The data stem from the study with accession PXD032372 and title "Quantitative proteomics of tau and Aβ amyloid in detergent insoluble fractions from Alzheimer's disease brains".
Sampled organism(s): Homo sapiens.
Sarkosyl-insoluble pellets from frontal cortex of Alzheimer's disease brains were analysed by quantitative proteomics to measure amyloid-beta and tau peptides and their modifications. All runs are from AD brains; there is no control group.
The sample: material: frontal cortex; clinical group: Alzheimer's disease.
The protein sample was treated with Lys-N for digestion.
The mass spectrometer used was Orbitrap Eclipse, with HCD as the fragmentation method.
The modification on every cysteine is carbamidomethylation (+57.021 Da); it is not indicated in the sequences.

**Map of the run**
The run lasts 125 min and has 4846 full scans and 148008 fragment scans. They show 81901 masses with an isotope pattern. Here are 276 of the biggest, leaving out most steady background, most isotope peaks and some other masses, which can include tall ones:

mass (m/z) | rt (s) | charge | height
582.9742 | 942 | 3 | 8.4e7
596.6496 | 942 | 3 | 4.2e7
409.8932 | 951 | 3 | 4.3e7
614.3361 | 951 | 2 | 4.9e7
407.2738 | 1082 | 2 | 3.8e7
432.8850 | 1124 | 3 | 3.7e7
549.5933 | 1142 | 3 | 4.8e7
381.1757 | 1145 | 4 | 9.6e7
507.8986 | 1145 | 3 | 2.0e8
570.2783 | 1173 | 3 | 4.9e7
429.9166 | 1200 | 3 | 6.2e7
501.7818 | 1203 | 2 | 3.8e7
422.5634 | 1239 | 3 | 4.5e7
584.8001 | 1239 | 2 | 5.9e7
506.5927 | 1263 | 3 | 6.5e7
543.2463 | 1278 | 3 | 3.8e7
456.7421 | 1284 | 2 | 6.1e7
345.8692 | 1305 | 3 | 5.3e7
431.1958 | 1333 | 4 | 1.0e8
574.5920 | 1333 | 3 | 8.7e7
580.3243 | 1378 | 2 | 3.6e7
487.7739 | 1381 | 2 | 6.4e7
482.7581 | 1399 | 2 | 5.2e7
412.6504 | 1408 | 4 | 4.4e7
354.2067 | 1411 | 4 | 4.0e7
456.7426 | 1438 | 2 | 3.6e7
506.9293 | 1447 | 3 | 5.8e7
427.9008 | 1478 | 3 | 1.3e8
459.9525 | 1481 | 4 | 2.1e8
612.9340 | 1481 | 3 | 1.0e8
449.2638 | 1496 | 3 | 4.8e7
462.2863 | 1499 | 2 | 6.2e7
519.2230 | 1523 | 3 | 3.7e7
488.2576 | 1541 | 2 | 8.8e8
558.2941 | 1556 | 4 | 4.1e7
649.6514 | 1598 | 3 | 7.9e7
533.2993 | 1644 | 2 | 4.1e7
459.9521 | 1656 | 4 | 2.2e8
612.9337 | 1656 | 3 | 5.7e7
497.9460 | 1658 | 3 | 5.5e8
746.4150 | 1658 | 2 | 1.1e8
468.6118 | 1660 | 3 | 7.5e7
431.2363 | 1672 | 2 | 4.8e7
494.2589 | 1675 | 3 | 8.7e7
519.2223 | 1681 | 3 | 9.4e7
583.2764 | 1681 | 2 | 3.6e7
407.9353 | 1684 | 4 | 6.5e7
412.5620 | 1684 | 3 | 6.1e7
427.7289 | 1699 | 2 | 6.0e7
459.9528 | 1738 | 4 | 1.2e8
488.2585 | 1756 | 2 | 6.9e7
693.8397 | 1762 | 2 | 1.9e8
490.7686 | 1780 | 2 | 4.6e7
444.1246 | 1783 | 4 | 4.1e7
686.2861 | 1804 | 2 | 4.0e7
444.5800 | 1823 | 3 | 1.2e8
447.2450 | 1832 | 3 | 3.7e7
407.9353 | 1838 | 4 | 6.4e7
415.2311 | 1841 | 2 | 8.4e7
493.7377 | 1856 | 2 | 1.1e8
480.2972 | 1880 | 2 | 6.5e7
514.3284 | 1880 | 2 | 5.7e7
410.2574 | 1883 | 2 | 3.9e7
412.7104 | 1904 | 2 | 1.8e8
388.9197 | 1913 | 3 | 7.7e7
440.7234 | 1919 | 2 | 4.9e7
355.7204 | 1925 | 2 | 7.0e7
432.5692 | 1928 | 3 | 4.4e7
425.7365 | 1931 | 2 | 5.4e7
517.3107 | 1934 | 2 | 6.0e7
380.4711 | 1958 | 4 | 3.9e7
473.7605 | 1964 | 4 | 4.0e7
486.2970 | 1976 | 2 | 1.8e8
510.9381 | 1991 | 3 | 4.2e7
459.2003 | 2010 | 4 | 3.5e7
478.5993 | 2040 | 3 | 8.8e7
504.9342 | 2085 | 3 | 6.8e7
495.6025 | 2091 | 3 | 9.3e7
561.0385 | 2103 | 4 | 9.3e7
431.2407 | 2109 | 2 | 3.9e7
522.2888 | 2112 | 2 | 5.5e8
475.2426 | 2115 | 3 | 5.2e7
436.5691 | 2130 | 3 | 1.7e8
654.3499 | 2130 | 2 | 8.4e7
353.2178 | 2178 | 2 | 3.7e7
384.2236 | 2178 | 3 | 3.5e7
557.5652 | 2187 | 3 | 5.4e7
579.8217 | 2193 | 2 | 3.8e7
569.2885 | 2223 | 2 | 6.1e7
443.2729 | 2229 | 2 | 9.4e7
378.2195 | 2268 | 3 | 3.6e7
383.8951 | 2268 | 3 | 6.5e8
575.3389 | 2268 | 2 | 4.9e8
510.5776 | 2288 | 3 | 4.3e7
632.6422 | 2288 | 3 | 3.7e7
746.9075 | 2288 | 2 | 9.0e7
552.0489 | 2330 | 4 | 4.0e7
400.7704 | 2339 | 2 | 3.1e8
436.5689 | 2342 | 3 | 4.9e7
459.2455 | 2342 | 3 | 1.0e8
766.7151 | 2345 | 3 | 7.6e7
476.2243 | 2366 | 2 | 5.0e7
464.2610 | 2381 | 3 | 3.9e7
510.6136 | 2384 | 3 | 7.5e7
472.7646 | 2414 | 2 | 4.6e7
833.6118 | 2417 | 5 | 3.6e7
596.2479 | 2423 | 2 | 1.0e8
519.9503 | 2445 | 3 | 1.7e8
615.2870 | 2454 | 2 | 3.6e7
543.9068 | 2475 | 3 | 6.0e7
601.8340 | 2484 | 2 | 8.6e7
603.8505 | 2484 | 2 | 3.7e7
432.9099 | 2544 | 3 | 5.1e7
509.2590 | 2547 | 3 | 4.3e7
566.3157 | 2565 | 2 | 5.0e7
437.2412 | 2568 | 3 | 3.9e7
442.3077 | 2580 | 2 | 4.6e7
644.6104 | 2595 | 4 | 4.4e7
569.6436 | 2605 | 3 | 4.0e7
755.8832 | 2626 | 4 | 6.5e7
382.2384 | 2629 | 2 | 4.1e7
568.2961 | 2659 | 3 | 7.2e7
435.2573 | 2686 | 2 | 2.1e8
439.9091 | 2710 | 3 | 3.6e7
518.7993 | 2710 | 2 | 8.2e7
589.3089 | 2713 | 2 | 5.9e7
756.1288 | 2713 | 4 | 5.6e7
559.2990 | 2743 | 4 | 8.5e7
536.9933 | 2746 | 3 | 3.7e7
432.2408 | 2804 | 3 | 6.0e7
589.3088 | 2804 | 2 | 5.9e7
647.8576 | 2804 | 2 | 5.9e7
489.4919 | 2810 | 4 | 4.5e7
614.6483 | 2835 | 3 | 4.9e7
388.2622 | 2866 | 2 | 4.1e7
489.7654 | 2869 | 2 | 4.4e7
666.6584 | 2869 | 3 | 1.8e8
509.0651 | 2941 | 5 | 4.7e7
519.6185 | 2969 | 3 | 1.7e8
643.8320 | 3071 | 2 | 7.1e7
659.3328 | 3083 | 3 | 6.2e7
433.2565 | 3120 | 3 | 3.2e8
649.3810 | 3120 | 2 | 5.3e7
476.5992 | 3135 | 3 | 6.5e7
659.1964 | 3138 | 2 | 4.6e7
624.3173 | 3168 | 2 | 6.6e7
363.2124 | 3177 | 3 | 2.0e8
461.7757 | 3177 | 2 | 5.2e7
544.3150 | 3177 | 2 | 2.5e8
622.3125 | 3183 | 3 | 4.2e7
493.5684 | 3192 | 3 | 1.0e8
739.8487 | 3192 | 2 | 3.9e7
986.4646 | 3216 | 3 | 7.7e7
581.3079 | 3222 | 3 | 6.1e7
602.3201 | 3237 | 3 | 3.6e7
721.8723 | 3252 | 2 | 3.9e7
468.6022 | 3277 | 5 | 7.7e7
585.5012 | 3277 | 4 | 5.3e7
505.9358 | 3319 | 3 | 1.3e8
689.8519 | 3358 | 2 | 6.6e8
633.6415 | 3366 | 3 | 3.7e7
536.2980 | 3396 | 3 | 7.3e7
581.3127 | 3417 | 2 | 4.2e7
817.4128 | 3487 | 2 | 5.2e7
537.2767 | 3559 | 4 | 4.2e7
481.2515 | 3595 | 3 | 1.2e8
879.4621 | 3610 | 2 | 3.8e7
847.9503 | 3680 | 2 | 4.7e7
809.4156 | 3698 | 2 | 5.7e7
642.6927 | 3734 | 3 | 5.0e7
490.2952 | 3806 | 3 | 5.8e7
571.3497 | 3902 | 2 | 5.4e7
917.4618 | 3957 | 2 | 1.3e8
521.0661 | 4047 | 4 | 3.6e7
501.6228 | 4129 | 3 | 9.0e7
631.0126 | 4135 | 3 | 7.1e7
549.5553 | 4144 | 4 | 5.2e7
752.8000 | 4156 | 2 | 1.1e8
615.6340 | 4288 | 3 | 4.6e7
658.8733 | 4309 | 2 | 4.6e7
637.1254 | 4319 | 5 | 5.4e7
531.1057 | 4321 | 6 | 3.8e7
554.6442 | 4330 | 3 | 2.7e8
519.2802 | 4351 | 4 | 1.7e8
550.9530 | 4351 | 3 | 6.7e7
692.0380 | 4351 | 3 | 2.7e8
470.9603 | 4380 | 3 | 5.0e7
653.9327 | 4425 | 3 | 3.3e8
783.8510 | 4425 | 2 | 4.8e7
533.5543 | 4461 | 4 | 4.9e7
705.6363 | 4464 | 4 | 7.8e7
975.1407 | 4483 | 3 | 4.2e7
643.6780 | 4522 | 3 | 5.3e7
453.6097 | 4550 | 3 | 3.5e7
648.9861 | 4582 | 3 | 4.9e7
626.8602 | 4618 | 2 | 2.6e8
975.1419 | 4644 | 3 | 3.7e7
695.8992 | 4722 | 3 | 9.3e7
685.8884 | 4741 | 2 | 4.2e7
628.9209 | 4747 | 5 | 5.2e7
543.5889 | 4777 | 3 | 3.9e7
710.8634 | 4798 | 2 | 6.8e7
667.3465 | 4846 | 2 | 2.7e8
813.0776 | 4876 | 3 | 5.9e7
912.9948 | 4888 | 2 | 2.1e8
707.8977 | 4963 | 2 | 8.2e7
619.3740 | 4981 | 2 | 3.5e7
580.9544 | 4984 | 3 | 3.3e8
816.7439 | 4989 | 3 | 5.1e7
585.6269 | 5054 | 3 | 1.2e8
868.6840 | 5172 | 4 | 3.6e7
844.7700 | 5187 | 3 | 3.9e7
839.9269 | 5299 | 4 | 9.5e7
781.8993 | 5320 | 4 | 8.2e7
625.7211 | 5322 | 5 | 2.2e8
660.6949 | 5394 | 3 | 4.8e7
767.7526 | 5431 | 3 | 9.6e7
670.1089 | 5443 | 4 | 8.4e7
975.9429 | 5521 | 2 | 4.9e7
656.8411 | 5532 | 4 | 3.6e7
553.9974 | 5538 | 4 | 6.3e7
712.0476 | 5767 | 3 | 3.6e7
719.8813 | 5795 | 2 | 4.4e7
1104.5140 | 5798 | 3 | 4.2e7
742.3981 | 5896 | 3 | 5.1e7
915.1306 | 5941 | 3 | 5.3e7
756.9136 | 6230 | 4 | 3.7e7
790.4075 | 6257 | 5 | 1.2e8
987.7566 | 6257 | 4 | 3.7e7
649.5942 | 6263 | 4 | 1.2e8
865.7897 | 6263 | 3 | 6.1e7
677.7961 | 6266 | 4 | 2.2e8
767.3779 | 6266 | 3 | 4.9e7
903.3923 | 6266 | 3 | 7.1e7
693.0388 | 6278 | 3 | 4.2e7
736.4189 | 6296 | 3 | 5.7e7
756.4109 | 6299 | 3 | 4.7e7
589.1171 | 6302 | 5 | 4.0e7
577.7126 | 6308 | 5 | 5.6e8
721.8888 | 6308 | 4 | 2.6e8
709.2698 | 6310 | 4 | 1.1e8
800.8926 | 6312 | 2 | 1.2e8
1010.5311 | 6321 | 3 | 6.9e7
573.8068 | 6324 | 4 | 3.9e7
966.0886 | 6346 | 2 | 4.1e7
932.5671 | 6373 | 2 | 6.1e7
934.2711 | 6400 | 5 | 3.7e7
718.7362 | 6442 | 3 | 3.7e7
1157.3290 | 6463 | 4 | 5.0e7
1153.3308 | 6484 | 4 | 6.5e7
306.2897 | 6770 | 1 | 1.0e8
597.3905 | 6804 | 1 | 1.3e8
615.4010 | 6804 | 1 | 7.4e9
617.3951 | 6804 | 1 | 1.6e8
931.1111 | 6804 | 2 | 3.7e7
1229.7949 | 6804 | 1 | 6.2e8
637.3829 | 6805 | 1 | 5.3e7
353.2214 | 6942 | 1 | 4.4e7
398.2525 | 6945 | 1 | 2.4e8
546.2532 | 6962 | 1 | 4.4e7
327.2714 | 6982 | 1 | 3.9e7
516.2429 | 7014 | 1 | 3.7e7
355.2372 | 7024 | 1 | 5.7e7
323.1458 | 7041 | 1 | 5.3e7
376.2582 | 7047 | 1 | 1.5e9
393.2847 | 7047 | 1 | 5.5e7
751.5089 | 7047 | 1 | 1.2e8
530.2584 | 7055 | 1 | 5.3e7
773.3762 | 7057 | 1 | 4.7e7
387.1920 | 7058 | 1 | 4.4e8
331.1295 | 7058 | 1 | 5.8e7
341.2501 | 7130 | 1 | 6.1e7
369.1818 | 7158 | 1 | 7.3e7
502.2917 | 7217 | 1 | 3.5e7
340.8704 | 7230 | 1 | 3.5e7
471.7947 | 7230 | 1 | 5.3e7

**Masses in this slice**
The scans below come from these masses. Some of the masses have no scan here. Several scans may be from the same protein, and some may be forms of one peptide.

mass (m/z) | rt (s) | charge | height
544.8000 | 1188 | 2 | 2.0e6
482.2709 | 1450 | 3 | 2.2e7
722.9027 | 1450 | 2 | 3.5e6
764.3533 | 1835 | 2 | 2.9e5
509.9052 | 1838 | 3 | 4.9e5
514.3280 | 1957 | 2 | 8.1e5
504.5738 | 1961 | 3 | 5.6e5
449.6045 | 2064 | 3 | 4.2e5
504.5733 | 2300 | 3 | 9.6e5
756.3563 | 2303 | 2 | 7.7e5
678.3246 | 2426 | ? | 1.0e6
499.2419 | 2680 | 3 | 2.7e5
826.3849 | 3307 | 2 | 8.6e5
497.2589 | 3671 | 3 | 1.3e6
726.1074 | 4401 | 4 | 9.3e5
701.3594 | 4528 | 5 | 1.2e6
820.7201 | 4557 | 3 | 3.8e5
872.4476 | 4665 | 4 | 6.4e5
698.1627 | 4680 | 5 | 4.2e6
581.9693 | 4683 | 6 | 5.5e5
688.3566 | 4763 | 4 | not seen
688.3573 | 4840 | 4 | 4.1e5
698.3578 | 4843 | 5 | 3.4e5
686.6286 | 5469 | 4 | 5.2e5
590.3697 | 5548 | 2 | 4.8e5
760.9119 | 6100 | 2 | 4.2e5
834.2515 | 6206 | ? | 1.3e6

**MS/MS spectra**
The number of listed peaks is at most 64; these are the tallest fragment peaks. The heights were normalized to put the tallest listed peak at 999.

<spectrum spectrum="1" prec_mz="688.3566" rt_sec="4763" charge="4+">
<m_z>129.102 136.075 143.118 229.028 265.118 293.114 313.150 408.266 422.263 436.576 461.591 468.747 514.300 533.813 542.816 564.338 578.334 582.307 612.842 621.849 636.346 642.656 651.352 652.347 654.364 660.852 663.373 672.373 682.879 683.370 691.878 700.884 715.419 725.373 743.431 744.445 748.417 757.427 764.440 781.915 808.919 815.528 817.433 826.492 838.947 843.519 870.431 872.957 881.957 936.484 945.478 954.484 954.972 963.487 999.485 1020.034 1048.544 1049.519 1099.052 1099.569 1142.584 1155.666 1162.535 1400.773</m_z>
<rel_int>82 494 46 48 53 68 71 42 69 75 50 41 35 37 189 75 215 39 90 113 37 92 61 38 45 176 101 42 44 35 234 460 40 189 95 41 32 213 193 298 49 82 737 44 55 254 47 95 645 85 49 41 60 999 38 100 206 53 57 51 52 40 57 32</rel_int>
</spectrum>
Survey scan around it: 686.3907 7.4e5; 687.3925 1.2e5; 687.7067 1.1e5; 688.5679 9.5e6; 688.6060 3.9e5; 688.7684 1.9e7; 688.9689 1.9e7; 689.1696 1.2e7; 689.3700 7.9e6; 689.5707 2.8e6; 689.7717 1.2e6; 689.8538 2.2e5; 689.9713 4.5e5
Candidate peptides:
1. KGLFRAAVPSGASTGIYEALELRDND - fairly confident
Matched peaks:
m/z 744.445: b7
m/z 843.519: b8
m/z 422.263: b8^2+
m/z 514.300: b10^2+
m/z 542.816: b11^2+
m/z 1155.666: b12
m/z 578.334: b12^2+
m/z 621.849: b13^2+
m/z 672.373: b14^2+
m/z 1400.773: b15
m/z 700.884: b15^2+
m/z 757.427: b16^2+
m/z 826.492: b8-NH3
m/z 533.813: b11-H2O^2+
m/z 612.842: b13-H2O^2+
m/z 663.373: b14-H2O^2+
m/z 691.878: b15-H2O^2+
m/z 748.417: b16-H2O^2+
m/z 815.528: a8
m/z 313.150: internal-PSGA
m/z 136.075: imm Y

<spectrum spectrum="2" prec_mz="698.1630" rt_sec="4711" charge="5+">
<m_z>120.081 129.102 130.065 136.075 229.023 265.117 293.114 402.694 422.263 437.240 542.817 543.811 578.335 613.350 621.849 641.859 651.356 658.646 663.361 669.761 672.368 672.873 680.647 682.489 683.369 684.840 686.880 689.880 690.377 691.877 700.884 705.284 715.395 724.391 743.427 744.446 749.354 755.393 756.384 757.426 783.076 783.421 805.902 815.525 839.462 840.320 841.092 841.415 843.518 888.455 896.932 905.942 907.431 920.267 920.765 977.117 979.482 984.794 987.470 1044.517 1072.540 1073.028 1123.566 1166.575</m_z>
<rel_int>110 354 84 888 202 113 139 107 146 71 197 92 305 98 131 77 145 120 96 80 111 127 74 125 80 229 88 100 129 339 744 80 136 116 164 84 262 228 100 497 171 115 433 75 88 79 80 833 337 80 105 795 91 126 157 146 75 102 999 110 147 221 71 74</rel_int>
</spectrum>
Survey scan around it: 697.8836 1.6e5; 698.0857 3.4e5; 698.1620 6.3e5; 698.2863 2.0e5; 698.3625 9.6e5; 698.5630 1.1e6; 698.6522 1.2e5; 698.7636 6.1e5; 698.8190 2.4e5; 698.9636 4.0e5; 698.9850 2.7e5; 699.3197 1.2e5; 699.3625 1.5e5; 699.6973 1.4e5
Against scan 1, the neutral mass is about 736.38 Da heavier. Recurring here: scan 1's b8, b8^2+, b11^2+, b12^2+, b13^2+, b14^2+, b15^2+ and b16^2+.
Candidate peptides:
1. KGLFRAAVPSGASTGIYEALELRDNDKTRYMG - fairly confident
Matched peaks:
m/z 755.393: y6
m/z 684.840: y11^2+
m/z 749.354: y12^2+
m/z 805.902: y13^2+
m/z 841.415: y14^2+
m/z 905.942: y15^2+
m/z 987.470: y16^2+
m/z 658.646: y16^3+
m/z 1072.540: y18^2+
m/z 1166.575: y20^2+
m/z 744.446: b7
m/z 843.518: b8
m/z 422.263: b8^2+
m/z 542.817: b11^2+
m/z 578.335: b12^2+
m/z 621.849: b13^2+
m/z 672.368: b14^2+
m/z 700.884: b15^2+
m/z 757.426: b16^2+
m/z 896.932: y15-H2O^2+
m/z 613.350: b13-NH3^2+
m/z 663.361: b14-H2O^2+
m/z 691.877: b15-H2O^2+
m/z 815.525: a8
m/z 265.117: internal-YE-CO
m/z 293.114: internal-YE
m/z 120.081: imm F
m/z 136.075: imm Y
m/z 672.873: b14^2+ 13C

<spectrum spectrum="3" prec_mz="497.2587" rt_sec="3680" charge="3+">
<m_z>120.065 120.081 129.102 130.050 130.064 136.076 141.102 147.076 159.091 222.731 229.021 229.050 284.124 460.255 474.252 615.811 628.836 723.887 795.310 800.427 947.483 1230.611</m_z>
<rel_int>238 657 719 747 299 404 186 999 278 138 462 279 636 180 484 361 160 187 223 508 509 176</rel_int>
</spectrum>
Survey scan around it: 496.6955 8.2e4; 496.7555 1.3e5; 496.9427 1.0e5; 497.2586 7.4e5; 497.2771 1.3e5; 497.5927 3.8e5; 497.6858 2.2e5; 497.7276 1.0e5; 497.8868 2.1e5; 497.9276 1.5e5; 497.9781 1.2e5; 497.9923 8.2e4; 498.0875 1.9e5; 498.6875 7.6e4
Candidate peptides:
1. KDRGLTEFPADLQ - fairly confident
Matched peaks:
m/z 147.076: y1
m/z 800.427: b7
m/z 474.252: b8^2+
m/z 1230.611: b11
m/z 615.811: b11^2+
m/z 130.050: y1-NH3
m/z 284.124: internal-PAD
m/z 120.081: imm F

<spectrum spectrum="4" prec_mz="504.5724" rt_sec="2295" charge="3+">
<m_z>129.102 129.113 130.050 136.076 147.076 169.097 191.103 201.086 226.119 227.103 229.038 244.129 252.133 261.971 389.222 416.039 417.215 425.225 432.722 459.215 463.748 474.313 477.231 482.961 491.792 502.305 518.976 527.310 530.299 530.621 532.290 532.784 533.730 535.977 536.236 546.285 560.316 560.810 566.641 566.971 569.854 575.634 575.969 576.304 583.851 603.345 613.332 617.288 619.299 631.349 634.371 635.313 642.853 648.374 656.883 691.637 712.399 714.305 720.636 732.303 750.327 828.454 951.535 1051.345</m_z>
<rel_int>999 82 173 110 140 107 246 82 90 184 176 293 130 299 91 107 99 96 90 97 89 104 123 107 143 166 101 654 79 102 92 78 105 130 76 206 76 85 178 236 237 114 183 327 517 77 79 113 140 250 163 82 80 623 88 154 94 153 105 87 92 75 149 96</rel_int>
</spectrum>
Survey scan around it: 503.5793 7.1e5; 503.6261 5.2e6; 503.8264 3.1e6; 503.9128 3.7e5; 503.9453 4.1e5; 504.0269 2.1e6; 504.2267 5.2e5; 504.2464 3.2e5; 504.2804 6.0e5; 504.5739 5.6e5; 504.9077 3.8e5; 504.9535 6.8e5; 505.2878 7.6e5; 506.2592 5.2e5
Candidate peptides:
1. KLM(ox)IEMDGTENKS - fairly confident
Matched peaks:
m/z 477.231: y4
m/z 750.327: y7
m/z 389.222: b3
m/z 502.305: b4
m/z 631.349: b5
m/z 459.215: y4-H2O
m/z 617.288: y6-H2O
m/z 613.332: b5-H2O
m/z 474.313: a4

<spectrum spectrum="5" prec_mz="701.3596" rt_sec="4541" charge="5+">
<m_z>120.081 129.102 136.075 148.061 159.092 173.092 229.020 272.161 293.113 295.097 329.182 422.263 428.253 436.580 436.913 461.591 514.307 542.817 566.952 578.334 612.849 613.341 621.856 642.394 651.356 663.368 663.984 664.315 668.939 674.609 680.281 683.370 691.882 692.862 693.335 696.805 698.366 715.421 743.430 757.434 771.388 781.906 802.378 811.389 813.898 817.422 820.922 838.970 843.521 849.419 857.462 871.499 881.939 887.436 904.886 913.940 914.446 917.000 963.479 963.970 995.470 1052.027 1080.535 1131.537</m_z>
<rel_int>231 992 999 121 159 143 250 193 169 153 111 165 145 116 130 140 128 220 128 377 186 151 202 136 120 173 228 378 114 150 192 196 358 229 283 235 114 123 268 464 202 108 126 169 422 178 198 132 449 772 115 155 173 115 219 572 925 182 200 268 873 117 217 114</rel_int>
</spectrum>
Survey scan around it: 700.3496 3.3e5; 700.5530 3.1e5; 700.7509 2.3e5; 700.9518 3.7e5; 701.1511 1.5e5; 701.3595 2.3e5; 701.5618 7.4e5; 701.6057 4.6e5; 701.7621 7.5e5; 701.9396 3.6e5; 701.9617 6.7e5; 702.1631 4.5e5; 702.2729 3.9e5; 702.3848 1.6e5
Against scan 2, the neutral mass is about 15.98 Da heavier. Recurring here: that scan's b8, b8^2+, b11^2+, b12^2+, b13^2+ and b16^2+. Moved by the same mass, divided by the ion's charge: that scan's y6 to 771.388, y13^2+ to 813.898, y14^2+ to 849.419, y15^2+ to 913.940, y16^2+ to 995.470.
Candidate peptides:
1. KGLFRAAVPSGASTGIYEALELRDNDKTRYM(ox)G - fairly confident
Matched peaks:
m/z 771.388: y6
m/z 813.898: y13^2+
m/z 849.419: y14^2+
m/z 913.940: y15^2+
m/z 995.470: y16^2+
m/z 663.984: y16^3+
m/z 1052.027: y17^2+
m/z 1080.535: y18^2+
m/z 887.436: y24^3+
m/z 843.521: b8
m/z 422.263: b8^2+
m/z 514.307: b10^2+
m/z 542.817: b11^2+
m/z 578.334: b12^2+
m/z 621.856: b13^2+
m/z 757.434: b16^2+
m/z 838.970: b17^2+
m/z 781.906: y13-CH4SO^2+
m/z 817.422: y14-CH4SO^2+
m/z 881.939: y15-CH4SO^2+
m/z 963.479: y16-CH4SO^2+
m/z 612.849: b13-H2O^2+
m/z 613.341: b13-NH3^2+
m/z 663.368: b14-H2O^2+
m/z 691.882: b15-H2O^2+
m/z 272.161: internal-TGI
m/z 293.113: internal-YE
m/z 120.081: imm F
m/z 136.075: imm Y
m/z 664.315: y16^3+ 13C
m/z 914.446: y15^2+ 13C

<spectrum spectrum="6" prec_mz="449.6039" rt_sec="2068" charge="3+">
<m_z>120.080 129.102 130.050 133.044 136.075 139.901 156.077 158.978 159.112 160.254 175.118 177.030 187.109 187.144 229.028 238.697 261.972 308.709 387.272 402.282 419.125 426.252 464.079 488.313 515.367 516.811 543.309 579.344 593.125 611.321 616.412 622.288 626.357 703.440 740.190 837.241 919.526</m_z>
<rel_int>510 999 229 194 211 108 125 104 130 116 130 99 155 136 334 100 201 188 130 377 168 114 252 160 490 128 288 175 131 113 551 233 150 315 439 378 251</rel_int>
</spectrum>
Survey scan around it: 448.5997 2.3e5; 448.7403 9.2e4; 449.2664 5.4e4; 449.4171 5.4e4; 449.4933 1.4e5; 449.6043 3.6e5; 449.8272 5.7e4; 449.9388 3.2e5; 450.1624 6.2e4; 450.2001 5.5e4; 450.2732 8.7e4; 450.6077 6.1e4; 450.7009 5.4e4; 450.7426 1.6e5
Candidate peptides:
1. KSVIDTSTIVRK - confident
Matched peaks:
m/z 402.282: y3
m/z 515.367: y4
m/z 616.412: y5
m/z 308.709: y5^2+
m/z 703.440: y6
m/z 919.526: y8
m/z 516.811: y9^2+
m/z 543.309: b5
m/z 129.102: y1-H2O
m/z 626.357: b6-H2O

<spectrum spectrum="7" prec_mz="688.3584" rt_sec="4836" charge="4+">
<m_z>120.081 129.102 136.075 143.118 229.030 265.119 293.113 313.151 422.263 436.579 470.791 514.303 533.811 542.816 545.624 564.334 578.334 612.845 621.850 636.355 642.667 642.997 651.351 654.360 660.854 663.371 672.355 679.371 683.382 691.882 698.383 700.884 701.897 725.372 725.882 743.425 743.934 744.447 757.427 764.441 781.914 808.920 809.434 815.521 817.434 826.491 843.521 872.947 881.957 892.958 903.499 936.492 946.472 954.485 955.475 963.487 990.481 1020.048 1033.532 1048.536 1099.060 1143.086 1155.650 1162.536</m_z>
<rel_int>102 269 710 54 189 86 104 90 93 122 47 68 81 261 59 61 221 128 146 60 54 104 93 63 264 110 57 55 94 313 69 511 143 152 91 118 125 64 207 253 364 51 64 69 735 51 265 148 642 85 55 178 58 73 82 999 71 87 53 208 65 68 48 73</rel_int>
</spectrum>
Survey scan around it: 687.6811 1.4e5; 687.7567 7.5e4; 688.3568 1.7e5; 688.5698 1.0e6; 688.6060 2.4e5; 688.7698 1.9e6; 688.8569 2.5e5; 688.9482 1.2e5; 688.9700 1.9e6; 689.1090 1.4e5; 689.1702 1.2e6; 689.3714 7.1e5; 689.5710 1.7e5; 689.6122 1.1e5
The same precursor as scan 1. Shared peaks include scan 1's b8, b8^2+, b10^2+, b11^2+, b12^2+, b13^2+, b15^2+ and b16^2+.
Candidate peptides:
1. KGLFRAAVPSGASTGIYEALELRDND - fairly confident
Matched peaks:
m/z 744.447: b7
m/z 843.521: b8
m/z 422.263: b8^2+
m/z 470.791: b9^2+
m/z 514.303: b10^2+
m/z 542.816: b11^2+
m/z 578.334: b12^2+
m/z 621.850: b13^2+
m/z 700.884: b15^2+
m/z 757.427: b16^2+
m/z 826.491: b8-NH3
m/z 533.811: b11-H2O^2+
m/z 612.845: b13-H2O^2+
m/z 663.371: b14-H2O^2+
m/z 691.882: b15-H2O^2+
m/z 815.521: a8
m/z 313.151: internal-PSGA
m/z 120.081: imm F
m/z 136.075: imm Y

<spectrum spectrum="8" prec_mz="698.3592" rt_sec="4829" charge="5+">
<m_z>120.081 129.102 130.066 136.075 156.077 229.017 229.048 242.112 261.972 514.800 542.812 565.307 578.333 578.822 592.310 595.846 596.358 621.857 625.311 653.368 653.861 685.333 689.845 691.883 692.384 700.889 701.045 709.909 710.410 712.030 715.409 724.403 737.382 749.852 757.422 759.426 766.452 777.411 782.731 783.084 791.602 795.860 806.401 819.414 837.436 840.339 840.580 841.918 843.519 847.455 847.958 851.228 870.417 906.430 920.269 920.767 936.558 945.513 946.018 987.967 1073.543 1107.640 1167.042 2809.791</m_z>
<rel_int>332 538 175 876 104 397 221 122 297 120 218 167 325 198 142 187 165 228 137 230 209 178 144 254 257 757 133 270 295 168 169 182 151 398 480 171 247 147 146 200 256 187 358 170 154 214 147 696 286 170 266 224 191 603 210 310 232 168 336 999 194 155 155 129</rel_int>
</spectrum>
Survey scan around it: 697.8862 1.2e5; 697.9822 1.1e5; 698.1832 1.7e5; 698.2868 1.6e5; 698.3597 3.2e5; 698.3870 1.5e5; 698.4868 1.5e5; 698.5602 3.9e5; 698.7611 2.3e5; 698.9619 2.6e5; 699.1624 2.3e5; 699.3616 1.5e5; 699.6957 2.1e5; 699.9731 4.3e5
Relative to scan 2, this peptide measures about 0.98 Da heavier. Shared peaks include that scan's b8, b11^2+, b12^2+, b13^2+, b15^2+ and b16^2+. Shifted by that mass, divided by the ion's charge: that scan's y11^2+ to 685.333, y12^2+ to 749.852, y13^2+ to 806.401, y14^2+ to 841.918, y15^2+ to 906.430.
Candidate peptides:
1. KGLFRAAVPSGASTGIYEALELRDN(deam)DKTRYMG - fairly confident
Matched peaks:
m/z 870.417: y7
m/z 685.333: y11^2+
m/z 749.852: y12^2+
m/z 806.401: y13^2+
m/z 841.918: y14^2+
m/z 906.430: y15^2+
m/z 987.967: y16^2+
m/z 1167.042: y20^2+
m/z 843.519: b8
m/z 542.812: b11^2+
m/z 578.333: b12^2+
m/z 621.857: b13^2+
m/z 700.889: b15^2+
m/z 757.422: b16^2+
m/z 737.382: y6-H2O
m/z 691.883: b15-H2O^2+
m/z 692.384: b15-NH3^2+
m/z 242.112: internal-PSG
m/z 120.081: imm F
m/z 136.075: imm Y

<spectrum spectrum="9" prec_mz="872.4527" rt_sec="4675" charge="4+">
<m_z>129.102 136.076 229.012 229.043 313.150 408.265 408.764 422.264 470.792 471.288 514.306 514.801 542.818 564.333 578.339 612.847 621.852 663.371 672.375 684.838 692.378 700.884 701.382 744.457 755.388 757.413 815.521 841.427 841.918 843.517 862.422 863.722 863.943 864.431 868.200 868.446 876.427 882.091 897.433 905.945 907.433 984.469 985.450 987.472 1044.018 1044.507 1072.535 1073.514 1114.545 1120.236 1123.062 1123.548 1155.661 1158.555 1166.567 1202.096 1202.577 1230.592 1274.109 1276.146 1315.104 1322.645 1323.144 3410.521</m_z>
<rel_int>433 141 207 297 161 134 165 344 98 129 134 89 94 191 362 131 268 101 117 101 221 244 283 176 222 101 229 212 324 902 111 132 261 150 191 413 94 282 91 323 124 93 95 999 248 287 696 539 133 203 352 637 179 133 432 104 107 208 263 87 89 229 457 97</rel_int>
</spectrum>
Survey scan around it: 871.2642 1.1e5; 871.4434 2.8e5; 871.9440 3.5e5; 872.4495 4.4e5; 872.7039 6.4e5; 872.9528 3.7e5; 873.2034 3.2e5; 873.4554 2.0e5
Same neutral mass as scan 2, at another charge. Shared peaks include that scan's b16^2+, y6, y11^2+, y14^2+, y15^2+, y16^2+, y18^2+ and y20^2+.
Candidate peptides:
1. KGLFRAAVPSGASTGIYEALELRDNDKTRYMG - confident
Matched peaks:
m/z 755.388: y6
m/z 984.469: y8
m/z 684.838: y11^2+
m/z 841.427: y14^2+
m/z 905.945: y15^2+
m/z 987.472: y16^2+
m/z 1044.018: y17^2+
m/z 1072.535: y18^2+
m/z 1123.062: y19^2+
m/z 1166.567: y20^2+
m/z 1202.096: y21^2+
m/z 1230.592: y22^2+
m/z 1274.109: y23^2+
m/z 1322.645: y24^2+
m/z 882.091: y24^3+
m/z 1120.236: y31^3+
m/z 744.457: b7
m/z 843.517: b8
m/z 422.264: b8^2+
m/z 470.792: b9^2+
m/z 514.306: b10^2+
m/z 542.818: b11^2+
m/z 1155.661: b12
m/z 578.339: b12^2+
m/z 621.852: b13^2+
m/z 672.375: b14^2+
m/z 700.884: b15^2+
m/z 757.413: b16^2+
m/z 897.433: y15-NH3^2+
m/z 1114.545: y19-NH3^2+
m/z 612.847: b13-H2O^2+
m/z 663.371: b14-H2O^2+
m/z 692.378: b15-NH3^2+
m/z 815.521: a8
m/z 868.200: prec-NH3^4+
m/z 313.150: internal-PSGA
m/z 136.076: imm Y
m/z 701.382: b15^2+ 13C
m/z 868.446: prec-NH3^4+ 13C
m/z 1323.144: y24^2+ 13C

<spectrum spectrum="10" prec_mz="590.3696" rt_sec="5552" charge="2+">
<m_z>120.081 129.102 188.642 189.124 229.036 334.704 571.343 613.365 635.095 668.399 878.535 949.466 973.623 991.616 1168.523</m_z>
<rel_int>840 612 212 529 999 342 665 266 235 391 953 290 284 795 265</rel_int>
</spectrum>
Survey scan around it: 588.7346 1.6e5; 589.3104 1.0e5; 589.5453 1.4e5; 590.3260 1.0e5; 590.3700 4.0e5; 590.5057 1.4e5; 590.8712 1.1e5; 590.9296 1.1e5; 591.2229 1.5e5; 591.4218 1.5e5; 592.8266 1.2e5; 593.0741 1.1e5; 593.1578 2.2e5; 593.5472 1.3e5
Candidate peptides:
1. KIESLPPLLIG - fairly confident
Matched peaks:
m/z 189.124: y2
m/z 571.343: b5
m/z 668.399: b6
m/z 334.704: b6^2+
m/z 878.535: b8
m/z 991.616: b9
m/z 973.623: b9-H2O

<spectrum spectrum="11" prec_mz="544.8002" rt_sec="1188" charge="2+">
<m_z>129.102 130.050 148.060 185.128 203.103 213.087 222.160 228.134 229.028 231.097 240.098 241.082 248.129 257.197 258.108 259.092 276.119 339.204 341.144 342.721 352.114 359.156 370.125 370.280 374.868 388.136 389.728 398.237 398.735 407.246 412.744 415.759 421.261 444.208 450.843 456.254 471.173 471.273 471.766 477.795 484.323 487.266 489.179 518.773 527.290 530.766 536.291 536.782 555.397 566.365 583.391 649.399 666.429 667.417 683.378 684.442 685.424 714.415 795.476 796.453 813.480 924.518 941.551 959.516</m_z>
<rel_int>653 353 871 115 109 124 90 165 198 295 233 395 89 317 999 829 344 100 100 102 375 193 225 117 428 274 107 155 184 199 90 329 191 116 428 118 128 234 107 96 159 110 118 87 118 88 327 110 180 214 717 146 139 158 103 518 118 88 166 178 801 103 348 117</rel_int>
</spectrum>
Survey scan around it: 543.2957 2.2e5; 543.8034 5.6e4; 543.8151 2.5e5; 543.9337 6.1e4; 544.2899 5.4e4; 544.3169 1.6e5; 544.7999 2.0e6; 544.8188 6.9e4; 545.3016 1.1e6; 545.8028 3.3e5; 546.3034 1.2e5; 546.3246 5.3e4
Candidate peptides:
1. KKLNVTEQE - confident
Matched peaks:
m/z 148.060: y1
m/z 276.119: y2
m/z 257.197: b2
m/z 370.280: b3
m/z 484.323: b4
m/z 583.391: b5
m/z 684.442: b6
m/z 342.721: b6^2+
m/z 813.480: b7
m/z 407.246: b7^2+
m/z 471.273: b8^2+
m/z 130.050: y1-H2O
m/z 258.108: y2-H2O
m/z 259.092: y2-NH3
m/z 388.136: y3-NH3
m/z 489.179: y4-NH3
m/z 566.365: b5-NH3
m/z 666.429: b6-H2O
m/z 667.417: b6-NH3
m/z 795.476: b7-H2O
m/z 796.453: b7-NH3
m/z 398.237: b7-H2O^2+
m/z 398.735: b7-NH3^2+
m/z 924.518: b8-NH3
m/z 555.397: a5
m/z 536.291: prec-NH3^2+
m/z 203.103: internal-TE-CO
m/z 213.087: internal-TE-H2O
m/z 228.134: internal-LN
m/z 231.097: internal-TE
m/z 341.144: internal-TEQ-H2O
m/z 359.156: internal-TEQ
m/z 444.208: internal-NVTE

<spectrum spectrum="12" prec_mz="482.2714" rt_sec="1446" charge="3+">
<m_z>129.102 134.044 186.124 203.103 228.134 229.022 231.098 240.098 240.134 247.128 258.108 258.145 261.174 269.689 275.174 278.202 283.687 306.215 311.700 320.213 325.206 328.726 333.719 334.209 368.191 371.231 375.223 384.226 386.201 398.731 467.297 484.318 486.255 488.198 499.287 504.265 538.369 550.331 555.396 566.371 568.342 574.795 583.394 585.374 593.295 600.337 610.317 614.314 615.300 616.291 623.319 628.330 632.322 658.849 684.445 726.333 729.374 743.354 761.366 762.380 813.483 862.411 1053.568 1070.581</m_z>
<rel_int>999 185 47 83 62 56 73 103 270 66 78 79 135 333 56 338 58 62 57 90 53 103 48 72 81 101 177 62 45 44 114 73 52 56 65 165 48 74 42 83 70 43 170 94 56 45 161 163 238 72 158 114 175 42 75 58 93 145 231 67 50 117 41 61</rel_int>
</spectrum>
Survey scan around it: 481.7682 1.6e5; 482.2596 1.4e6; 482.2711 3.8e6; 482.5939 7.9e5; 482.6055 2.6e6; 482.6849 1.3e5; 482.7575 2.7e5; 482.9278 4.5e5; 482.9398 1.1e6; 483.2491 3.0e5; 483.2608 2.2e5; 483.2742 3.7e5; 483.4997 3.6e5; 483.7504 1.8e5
Against scan 11, the neutral mass is about 356.21 Da heavier. Recurring here: scan 11's b4, b5, b6 and b7. Shifted by that mass: that scan's y1 to 504.265 (y4 here), y2 to 632.322 (y5 here).
Candidate peptides:
1. KKLNVTEQEKID - confident
Matched peaks:
m/z 134.044: y1
m/z 247.128: y2
m/z 375.223: y3
m/z 504.265: y4
m/z 632.322: y5
m/z 761.366: y6
m/z 862.411: y7
m/z 658.849: y11^2+
m/z 129.102: b2^2+
m/z 484.318: b4
m/z 583.394: b5
m/z 684.445: b6
m/z 813.483: b7
m/z 1070.581: b9
m/z 486.255: y4-H2O
m/z 614.314: y5-H2O
m/z 615.300: y5-NH3
m/z 743.354: y6-H2O
m/z 467.297: b4-NH3
m/z 283.687: b5-NH3^2+
m/z 333.719: b6-H2O^2+
m/z 334.209: b6-NH3^2+
m/z 398.731: b7-NH3^2+
m/z 555.396: a5
m/z 203.103: internal-TE-CO
m/z 228.134: internal-LN
m/z 231.098: internal-TE
m/z 240.098: internal-EQ-H2O
m/z 240.134: internal-EK-H2O
m/z 258.108: internal-EQ
m/z 258.145: internal-EK
m/z 368.191: internal-QEK-H2O
m/z 371.231: internal-EKI
m/z 386.201: internal-QEK
m/z 488.198: internal-TEQE
m/z 499.287: internal-QEKI

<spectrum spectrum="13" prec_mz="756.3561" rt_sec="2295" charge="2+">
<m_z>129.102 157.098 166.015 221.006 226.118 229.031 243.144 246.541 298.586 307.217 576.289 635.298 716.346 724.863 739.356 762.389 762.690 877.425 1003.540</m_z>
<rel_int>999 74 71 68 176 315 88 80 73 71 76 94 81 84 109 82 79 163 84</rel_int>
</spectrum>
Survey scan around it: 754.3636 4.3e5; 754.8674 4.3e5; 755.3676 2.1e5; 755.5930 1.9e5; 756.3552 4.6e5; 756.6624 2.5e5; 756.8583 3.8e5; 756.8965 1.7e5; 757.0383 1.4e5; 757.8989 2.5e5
Candidate peptides:
1. KLM(ox)IEMDGTENKS - tentative
2. KLMIEM(ox)DGTENKS - doubtful
Matched peaks for the leading candidate:
m/z 635.298: y6
m/z 762.389: b6
m/z 877.425: b7

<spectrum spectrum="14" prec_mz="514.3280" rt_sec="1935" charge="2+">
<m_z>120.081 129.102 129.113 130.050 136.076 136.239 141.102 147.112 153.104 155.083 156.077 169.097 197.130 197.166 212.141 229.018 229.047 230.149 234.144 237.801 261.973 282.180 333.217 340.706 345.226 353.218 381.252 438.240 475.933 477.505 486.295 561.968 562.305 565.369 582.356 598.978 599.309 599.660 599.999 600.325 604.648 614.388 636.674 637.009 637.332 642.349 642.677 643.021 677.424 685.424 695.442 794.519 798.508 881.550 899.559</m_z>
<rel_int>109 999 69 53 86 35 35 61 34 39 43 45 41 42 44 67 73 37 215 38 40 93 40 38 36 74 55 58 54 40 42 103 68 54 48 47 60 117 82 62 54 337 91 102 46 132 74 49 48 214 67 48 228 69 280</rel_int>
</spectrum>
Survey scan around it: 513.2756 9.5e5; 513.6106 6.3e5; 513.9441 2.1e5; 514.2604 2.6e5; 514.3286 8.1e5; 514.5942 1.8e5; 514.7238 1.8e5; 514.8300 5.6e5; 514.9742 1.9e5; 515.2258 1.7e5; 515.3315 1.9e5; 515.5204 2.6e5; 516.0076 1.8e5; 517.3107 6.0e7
Candidate peptides:
1. KTIAPALVSK - confident
Matched peaks:
m/z 147.112: y1
m/z 234.144: y2
m/z 333.217: y3
m/z 614.388: y6
m/z 685.424: y7
m/z 798.508: y8
m/z 899.559: y9
m/z 230.149: b2
m/z 582.356: b6
m/z 695.442: b7
m/z 794.519: b8
m/z 881.550: b9
m/z 129.102: y1-H2O
m/z 212.141: b2-H2O
m/z 677.424: b7-H2O
m/z 282.180: internal-IAP
m/z 353.218: internal-IAPA
m/z 381.252: internal-PALV

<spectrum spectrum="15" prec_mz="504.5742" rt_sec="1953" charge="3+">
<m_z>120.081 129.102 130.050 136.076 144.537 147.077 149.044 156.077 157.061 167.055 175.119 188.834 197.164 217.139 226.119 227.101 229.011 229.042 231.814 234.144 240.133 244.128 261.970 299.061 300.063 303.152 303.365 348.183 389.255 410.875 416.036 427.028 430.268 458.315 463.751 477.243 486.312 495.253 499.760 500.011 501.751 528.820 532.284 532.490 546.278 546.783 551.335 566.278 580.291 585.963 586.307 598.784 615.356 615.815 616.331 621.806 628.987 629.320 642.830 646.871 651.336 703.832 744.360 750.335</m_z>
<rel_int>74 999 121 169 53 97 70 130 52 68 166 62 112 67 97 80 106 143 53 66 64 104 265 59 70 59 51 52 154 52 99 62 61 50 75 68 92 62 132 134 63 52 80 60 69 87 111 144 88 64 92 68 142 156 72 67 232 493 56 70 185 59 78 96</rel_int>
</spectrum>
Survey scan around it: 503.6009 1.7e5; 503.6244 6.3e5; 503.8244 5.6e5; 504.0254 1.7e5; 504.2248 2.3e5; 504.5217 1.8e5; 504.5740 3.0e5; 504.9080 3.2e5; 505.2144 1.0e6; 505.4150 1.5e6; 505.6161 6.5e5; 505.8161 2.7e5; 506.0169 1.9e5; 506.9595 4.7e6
Candidate peptides:
1. KLMIEM(ox)DGTENKS - fairly confident
Matched peaks:
m/z 234.144: y2
m/z 348.183: y3
m/z 750.335: y7
m/z 486.312: b4
m/z 615.356: b5
m/z 703.832: b12^2+
m/z 458.315: a4

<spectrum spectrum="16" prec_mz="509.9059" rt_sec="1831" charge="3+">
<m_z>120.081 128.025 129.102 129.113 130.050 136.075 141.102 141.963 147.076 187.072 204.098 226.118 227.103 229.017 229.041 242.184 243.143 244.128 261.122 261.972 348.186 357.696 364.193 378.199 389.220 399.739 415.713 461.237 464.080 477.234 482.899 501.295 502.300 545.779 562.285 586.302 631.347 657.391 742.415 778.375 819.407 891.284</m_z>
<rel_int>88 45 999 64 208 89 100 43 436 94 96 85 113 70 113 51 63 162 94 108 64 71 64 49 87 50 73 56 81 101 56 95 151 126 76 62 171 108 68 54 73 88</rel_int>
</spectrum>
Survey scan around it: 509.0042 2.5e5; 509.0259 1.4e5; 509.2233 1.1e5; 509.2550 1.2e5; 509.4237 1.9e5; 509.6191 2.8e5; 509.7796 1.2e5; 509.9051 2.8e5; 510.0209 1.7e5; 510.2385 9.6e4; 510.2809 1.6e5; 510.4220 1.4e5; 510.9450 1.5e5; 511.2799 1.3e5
Relative to scan 15, the neutral mass is about 16.00 Da heavier. Shared peaks include scan 15's y3. Shifted by that mass: that scan's b4 to 502.300, b5 to 631.347.
Candidate peptides:
1. KLM(ox)IEM(ox)DGTENKS - confident
Matched peaks:
m/z 348.186: y3
m/z 477.234: y4
m/z 242.184: b2
m/z 389.220: b3
m/z 502.300: b4
m/z 631.347: b5
m/z 778.375: b6
m/z 243.143: b4-NH3^2+

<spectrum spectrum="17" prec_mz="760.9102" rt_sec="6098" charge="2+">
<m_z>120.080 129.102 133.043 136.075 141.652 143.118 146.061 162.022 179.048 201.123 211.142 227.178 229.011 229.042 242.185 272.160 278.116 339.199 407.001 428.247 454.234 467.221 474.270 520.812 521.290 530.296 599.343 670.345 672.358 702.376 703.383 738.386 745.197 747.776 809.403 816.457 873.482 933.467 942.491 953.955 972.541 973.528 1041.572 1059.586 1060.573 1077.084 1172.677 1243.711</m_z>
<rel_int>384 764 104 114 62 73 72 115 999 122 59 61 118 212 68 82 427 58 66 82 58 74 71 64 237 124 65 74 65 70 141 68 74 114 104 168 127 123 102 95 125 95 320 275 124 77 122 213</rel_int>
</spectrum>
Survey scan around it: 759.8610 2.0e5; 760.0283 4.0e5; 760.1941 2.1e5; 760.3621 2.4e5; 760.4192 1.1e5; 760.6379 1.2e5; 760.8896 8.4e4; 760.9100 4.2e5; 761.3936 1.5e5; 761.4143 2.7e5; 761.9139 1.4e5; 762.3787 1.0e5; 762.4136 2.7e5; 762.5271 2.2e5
Candidate peptides:
1. KFGAN(deam)AILGVSLAVC - fairly confident
Matched peaks:
m/z 179.048: y1
m/z 278.116: y2
m/z 703.383: b7
m/z 816.457: b8
m/z 873.482: b9
m/z 972.541: b10
m/z 1059.586: b11
m/z 530.296: b11^2+
m/z 1172.677: b12
m/z 1243.711: b13
m/z 428.247: b9-H2O^2+
m/z 1041.572: b11-H2O
m/z 521.290: b11-H2O^2+
m/z 201.123: internal-SL
m/z 227.178: internal-IL
m/z 272.160: internal-SLA
m/z 120.080: imm F
m/z 133.043: imm C(cam)

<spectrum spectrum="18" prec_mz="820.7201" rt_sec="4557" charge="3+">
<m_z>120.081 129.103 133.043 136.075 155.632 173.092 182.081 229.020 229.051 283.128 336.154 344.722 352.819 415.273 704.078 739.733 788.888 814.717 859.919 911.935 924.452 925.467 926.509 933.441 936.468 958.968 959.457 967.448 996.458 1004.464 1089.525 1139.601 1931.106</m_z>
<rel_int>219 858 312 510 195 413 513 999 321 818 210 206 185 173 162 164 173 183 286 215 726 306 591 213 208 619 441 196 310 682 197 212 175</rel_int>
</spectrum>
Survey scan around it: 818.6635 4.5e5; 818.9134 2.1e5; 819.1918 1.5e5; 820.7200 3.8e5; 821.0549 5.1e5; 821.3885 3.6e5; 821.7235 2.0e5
Candidate peptides:
1. KIWEQIQPDLHTNDECVATY - fairly confident
Matched peaks:
m/z 182.081: y1
m/z 283.128: y2
m/z 926.509: b7
m/z 859.919: b14^2+
m/z 924.452: b15^2+
m/z 1004.464: b16^2+
m/z 1089.525: b18^2+
m/z 336.154: y3-H2O
m/z 814.717: prec-H2O^3+
m/z 133.043: imm C(cam)
m/z 136.075: imm Y

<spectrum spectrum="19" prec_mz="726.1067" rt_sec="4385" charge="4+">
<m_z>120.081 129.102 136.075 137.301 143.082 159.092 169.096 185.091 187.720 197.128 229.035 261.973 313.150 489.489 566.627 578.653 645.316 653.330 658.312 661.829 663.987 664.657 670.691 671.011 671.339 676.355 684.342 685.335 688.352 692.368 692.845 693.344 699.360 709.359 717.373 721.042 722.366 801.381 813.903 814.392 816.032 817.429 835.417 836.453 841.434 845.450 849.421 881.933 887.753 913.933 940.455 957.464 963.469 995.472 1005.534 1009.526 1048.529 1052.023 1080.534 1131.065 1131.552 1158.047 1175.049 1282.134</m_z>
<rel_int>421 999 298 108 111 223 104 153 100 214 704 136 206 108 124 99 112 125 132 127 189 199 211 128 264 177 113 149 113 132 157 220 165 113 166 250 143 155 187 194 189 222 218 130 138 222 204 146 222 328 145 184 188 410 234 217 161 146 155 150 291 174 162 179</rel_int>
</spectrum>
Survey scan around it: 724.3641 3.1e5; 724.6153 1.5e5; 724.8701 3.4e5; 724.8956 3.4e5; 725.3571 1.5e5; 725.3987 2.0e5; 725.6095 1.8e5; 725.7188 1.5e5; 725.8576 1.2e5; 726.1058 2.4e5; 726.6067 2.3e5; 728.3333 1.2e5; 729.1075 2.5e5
Relative to scan 5, this peptide measures about 601.36 Da lighter. Recurring here: that scan's y13^2+, y14^2+, y15^2+, y16^2+, y16^3+, y17^2+ and y18^2+.
Candidate peptides:
1. AAVPSGASTGIYEALELRDNDKTRYM(ox)G - fairly confident
Matched peaks:
m/z 692.845: y11^2+
m/z 813.903: y13^2+
m/z 849.421: y14^2+
m/z 566.627: y14^3+
m/z 913.933: y15^2+
m/z 995.472: y16^2+
m/z 663.987: y16^3+
m/z 1052.023: y17^2+
m/z 1080.534: y18^2+
m/z 1131.065: y19^2+
m/z 1282.134: y23^2+
m/z 143.082: b2
m/z 817.429: y14-CH4SO^2+
m/z 1048.529: y18-CH4SO^2+
m/z 136.075: imm Y
m/z 693.344: y11^2+ 13C

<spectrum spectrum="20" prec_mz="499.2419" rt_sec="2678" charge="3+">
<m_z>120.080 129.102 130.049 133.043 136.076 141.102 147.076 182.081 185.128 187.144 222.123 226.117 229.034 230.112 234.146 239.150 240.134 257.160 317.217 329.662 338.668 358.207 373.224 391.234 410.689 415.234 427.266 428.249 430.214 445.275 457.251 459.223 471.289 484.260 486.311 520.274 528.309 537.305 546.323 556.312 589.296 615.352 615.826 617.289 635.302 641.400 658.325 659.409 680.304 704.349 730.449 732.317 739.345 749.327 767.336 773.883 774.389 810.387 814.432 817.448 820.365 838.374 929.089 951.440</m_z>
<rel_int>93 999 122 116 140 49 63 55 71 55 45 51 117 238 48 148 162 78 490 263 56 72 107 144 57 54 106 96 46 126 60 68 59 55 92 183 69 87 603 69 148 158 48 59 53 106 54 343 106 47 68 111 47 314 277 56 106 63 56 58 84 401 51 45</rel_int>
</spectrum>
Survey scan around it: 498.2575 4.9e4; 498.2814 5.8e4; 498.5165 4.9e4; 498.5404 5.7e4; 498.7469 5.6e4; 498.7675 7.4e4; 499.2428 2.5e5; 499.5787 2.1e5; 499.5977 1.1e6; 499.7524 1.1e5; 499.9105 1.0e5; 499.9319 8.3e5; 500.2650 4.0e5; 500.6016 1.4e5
Compared with scan 4, this peptide measures about 15.99 Da lighter. Shifted by that mass: scan 4's b3 to 373.224, b4 to 486.311, b5 to 615.352.
Candidate peptides:
1. KLMIEMDGTENKS - fairly confident
Matched peaks:
m/z 234.146: y2
m/z 635.302: y6
m/z 373.224: b3
m/z 486.311: b4
m/z 615.352: b5
m/z 459.223: y4-H2O
m/z 230.112: y4-H2O^2+
m/z 617.289: y6-H2O
m/z 732.317: y7-H2O
Another precursor seems to contribute: KYVECSALTQKGL/3 at m/z 499.60, with y3 317.217, b3 391.234, y4 445.275, b4 520.274, y5 546.323, y6 659.409, b5 680.304, y7 730.449, b6 767.336, b7 838.374

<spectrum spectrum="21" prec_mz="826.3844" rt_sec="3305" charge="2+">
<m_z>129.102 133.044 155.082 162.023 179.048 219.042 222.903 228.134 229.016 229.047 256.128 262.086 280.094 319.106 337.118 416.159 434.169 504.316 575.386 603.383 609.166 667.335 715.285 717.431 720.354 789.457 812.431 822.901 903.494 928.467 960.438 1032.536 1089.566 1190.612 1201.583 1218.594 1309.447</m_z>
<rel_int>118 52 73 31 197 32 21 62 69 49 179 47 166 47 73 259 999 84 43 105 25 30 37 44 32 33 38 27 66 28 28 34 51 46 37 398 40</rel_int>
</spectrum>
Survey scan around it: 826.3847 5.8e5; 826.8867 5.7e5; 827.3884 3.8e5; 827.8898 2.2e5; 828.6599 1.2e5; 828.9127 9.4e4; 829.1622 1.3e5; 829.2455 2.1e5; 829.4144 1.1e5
Candidate peptides:
1. KYLVVNADEGEPGTC - confident
Matched peaks:
m/z 179.048: y1
m/z 280.094: y2
m/z 337.118: y3
m/z 434.169: y4
m/z 504.316: b4
m/z 603.383: b5
m/z 717.431: b6
m/z 903.494: b8
m/z 1032.536: b9
m/z 1089.566: b10
m/z 1218.594: b11
m/z 262.086: y2-H2O
m/z 319.106: y3-H2O
m/z 416.159: y4-H2O
m/z 1201.583: b11-NH3
m/z 575.386: a5
m/z 155.082: internal-PG
m/z 256.128: internal-PGT
m/z 133.044: imm C(cam)

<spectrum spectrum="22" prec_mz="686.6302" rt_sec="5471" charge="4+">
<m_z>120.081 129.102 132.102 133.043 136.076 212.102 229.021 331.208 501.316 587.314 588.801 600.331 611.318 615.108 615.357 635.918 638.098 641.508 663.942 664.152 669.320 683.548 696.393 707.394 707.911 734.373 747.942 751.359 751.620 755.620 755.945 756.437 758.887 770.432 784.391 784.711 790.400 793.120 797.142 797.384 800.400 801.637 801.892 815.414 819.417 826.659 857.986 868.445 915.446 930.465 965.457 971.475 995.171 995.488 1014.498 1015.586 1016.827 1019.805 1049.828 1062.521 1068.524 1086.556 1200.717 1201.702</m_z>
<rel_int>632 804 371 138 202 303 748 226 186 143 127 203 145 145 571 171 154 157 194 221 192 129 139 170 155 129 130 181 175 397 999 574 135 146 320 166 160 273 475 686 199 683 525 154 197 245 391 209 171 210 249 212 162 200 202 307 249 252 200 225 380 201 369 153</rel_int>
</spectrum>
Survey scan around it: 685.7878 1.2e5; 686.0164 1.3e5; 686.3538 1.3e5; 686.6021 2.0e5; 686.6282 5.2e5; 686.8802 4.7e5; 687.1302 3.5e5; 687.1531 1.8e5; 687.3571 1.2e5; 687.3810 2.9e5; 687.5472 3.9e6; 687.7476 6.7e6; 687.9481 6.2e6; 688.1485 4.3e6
Candidate peptides:
1. KDGVVTIGCVGFPNVGKSSLINGLVGR - fairly confident
Matched peaks:
m/z 331.208: y3
m/z 501.316: y5
m/z 615.357: y6
m/z 1015.586: y10
m/z 1200.717: y12
m/z 755.945: y15^2+
m/z 857.986: y17^2+
m/z 600.331: b6
m/z 770.432: b8
m/z 930.465: b9
m/z 1086.556: b11
m/z 696.393: b7-NH3
m/z 120.081: imm F
m/z 133.043: imm C(cam)

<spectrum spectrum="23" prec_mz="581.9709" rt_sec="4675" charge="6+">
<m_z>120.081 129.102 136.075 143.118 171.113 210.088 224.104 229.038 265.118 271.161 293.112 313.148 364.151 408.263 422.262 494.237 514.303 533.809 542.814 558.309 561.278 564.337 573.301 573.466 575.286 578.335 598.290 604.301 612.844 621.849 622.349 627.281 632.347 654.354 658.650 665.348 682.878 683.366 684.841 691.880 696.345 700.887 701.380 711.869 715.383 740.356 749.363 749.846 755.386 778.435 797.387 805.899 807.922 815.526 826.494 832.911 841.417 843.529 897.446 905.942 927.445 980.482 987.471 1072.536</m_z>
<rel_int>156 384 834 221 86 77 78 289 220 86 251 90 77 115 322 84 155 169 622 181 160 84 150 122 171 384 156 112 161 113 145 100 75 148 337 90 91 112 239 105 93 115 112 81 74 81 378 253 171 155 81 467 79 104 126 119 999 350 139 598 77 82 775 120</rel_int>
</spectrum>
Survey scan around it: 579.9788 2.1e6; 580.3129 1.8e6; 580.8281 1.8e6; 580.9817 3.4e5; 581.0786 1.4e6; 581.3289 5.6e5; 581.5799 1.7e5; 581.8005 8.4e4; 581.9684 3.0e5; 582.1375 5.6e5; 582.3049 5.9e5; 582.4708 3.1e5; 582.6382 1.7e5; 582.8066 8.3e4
The same neutral mass as scan 9, at another charge and at about the same time. Recurring here: that scan's b13^2+, b15^2+, y6, y11^2+, y14^2+, y15^2+, y16^2+ and y18^2+.
Candidate peptides:
1. KGLFRAAVPSGASTGIYEALELRDNDKTRYMG - fairly confident
Matched peaks:
m/z 627.281: y5
m/z 755.386: y6
m/z 684.841: y11^2+
m/z 749.363: y12^2+
m/z 805.899: y13^2+
m/z 841.417: y14^2+
m/z 561.278: y14^3+
m/z 905.942: y15^2+
m/z 604.301: y15^3+
m/z 987.471: y16^2+
m/z 658.650: y16^3+
m/z 696.345: y17^3+
m/z 1072.536: y18^2+
m/z 843.529: b8
m/z 422.262: b8^2+
m/z 514.303: b10^2+
m/z 542.814: b11^2+
m/z 578.335: b12^2+
m/z 621.849: b13^2+
m/z 700.887: b15^2+
m/z 740.356: y12-H2O^2+
m/z 797.387: y13-NH3^2+
m/z 832.911: y14-NH3^2+
m/z 826.494: b8-NH3
m/z 533.809: b11-H2O^2+
m/z 612.844: b13-H2O^2+
m/z 691.880: b15-H2O^2+
m/z 815.526: a8
m/z 143.118: internal-GL-CO
m/z 171.113: internal-GL
m/z 265.118: internal-YE-CO
m/z 293.112: internal-YE
m/z 313.148: internal-PSGA
m/z 364.151: internal-YEA
m/z 120.081: imm F
m/z 136.075: imm Y
m/z 622.349: b13^2+ 13C

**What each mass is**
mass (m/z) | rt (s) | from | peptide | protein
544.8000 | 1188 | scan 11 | KKLNVTEQE | ENO1
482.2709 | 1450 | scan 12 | KKLNVTEQEKID | ENO1
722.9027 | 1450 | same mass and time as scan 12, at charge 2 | KKLNVTEQEKID | ENO1
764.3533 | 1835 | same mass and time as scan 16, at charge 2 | KLM(ox)IEM(ox)DGTENKS | ENO1
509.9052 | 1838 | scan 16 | KLM(ox)IEM(ox)DGTENKS | ENO1
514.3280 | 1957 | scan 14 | KTIAPALVSK | ENO1
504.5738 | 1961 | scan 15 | KLMIEM(ox)DGTENKS | ENO1
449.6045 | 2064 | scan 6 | KSVIDTSTIVRK | STRN
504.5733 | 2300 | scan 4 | KLM(ox)IEMDGTENKS | ENO1
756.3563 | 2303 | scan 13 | KLM(ox)IEMDGTENKS (only a guess) | ENO1, if the peptide is right
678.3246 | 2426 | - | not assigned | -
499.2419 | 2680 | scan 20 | KLMIEMDGTENKS | ENO1
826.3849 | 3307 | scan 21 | KYLVVNADEGEPGTC | NDUFV1
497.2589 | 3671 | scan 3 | KDRGLTEFPADLQ | LRRC57
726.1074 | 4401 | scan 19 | AAVPSGASTGIYEALELRDNDKTRYM(ox)G | ENO1
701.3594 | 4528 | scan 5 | KGLFRAAVPSGASTGIYEALELRDNDKTRYM(ox)G | ENO1
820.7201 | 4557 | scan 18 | KIWEQIQPDLHTNDECVATY | AIMP1
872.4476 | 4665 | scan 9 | KGLFRAAVPSGASTGIYEALELRDNDKTRYMG | ENO1
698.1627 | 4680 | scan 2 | KGLFRAAVPSGASTGIYEALELRDNDKTRYMG | ENO1
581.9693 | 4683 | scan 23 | KGLFRAAVPSGASTGIYEALELRDNDKTRYMG | ENO1
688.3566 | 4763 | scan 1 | KGLFRAAVPSGASTGIYEALELRDND | ENO1
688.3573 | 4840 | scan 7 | KGLFRAAVPSGASTGIYEALELRDND | ENO1
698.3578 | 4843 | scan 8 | KGLFRAAVPSGASTGIYEALELRDN(deam)DKTRYMG | ENO1
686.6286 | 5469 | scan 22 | KDGVVTIGCVGFPNVGKSSLINGLVGR | GNL1
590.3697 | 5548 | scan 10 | KIESLPPLLIG | LRRC57
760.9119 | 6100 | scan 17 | KFGAN(deam)AILGVSLAVC | ENO1 (or a close relative)
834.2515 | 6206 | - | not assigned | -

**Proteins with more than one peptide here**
- Scans 1, 2, 4, 5, 7, 8, 9, 11, 12, 14, 15, 16, 17, 19, 20 and 23: 8 peptides of Alpha-enolase (ENO1, P06733). These scans cover residues 28-59 and 71-119 of its 434 residues. 1 of the peptides could also come from a close relative. Scan 13 may belong here too.
- Scans 3 and 10: 2 peptides of Leucine-rich repeat-containing protein 57 (LRRC57, Q8N9N7). These scans cover residues 22-34 and 49-59 of its 239 residues.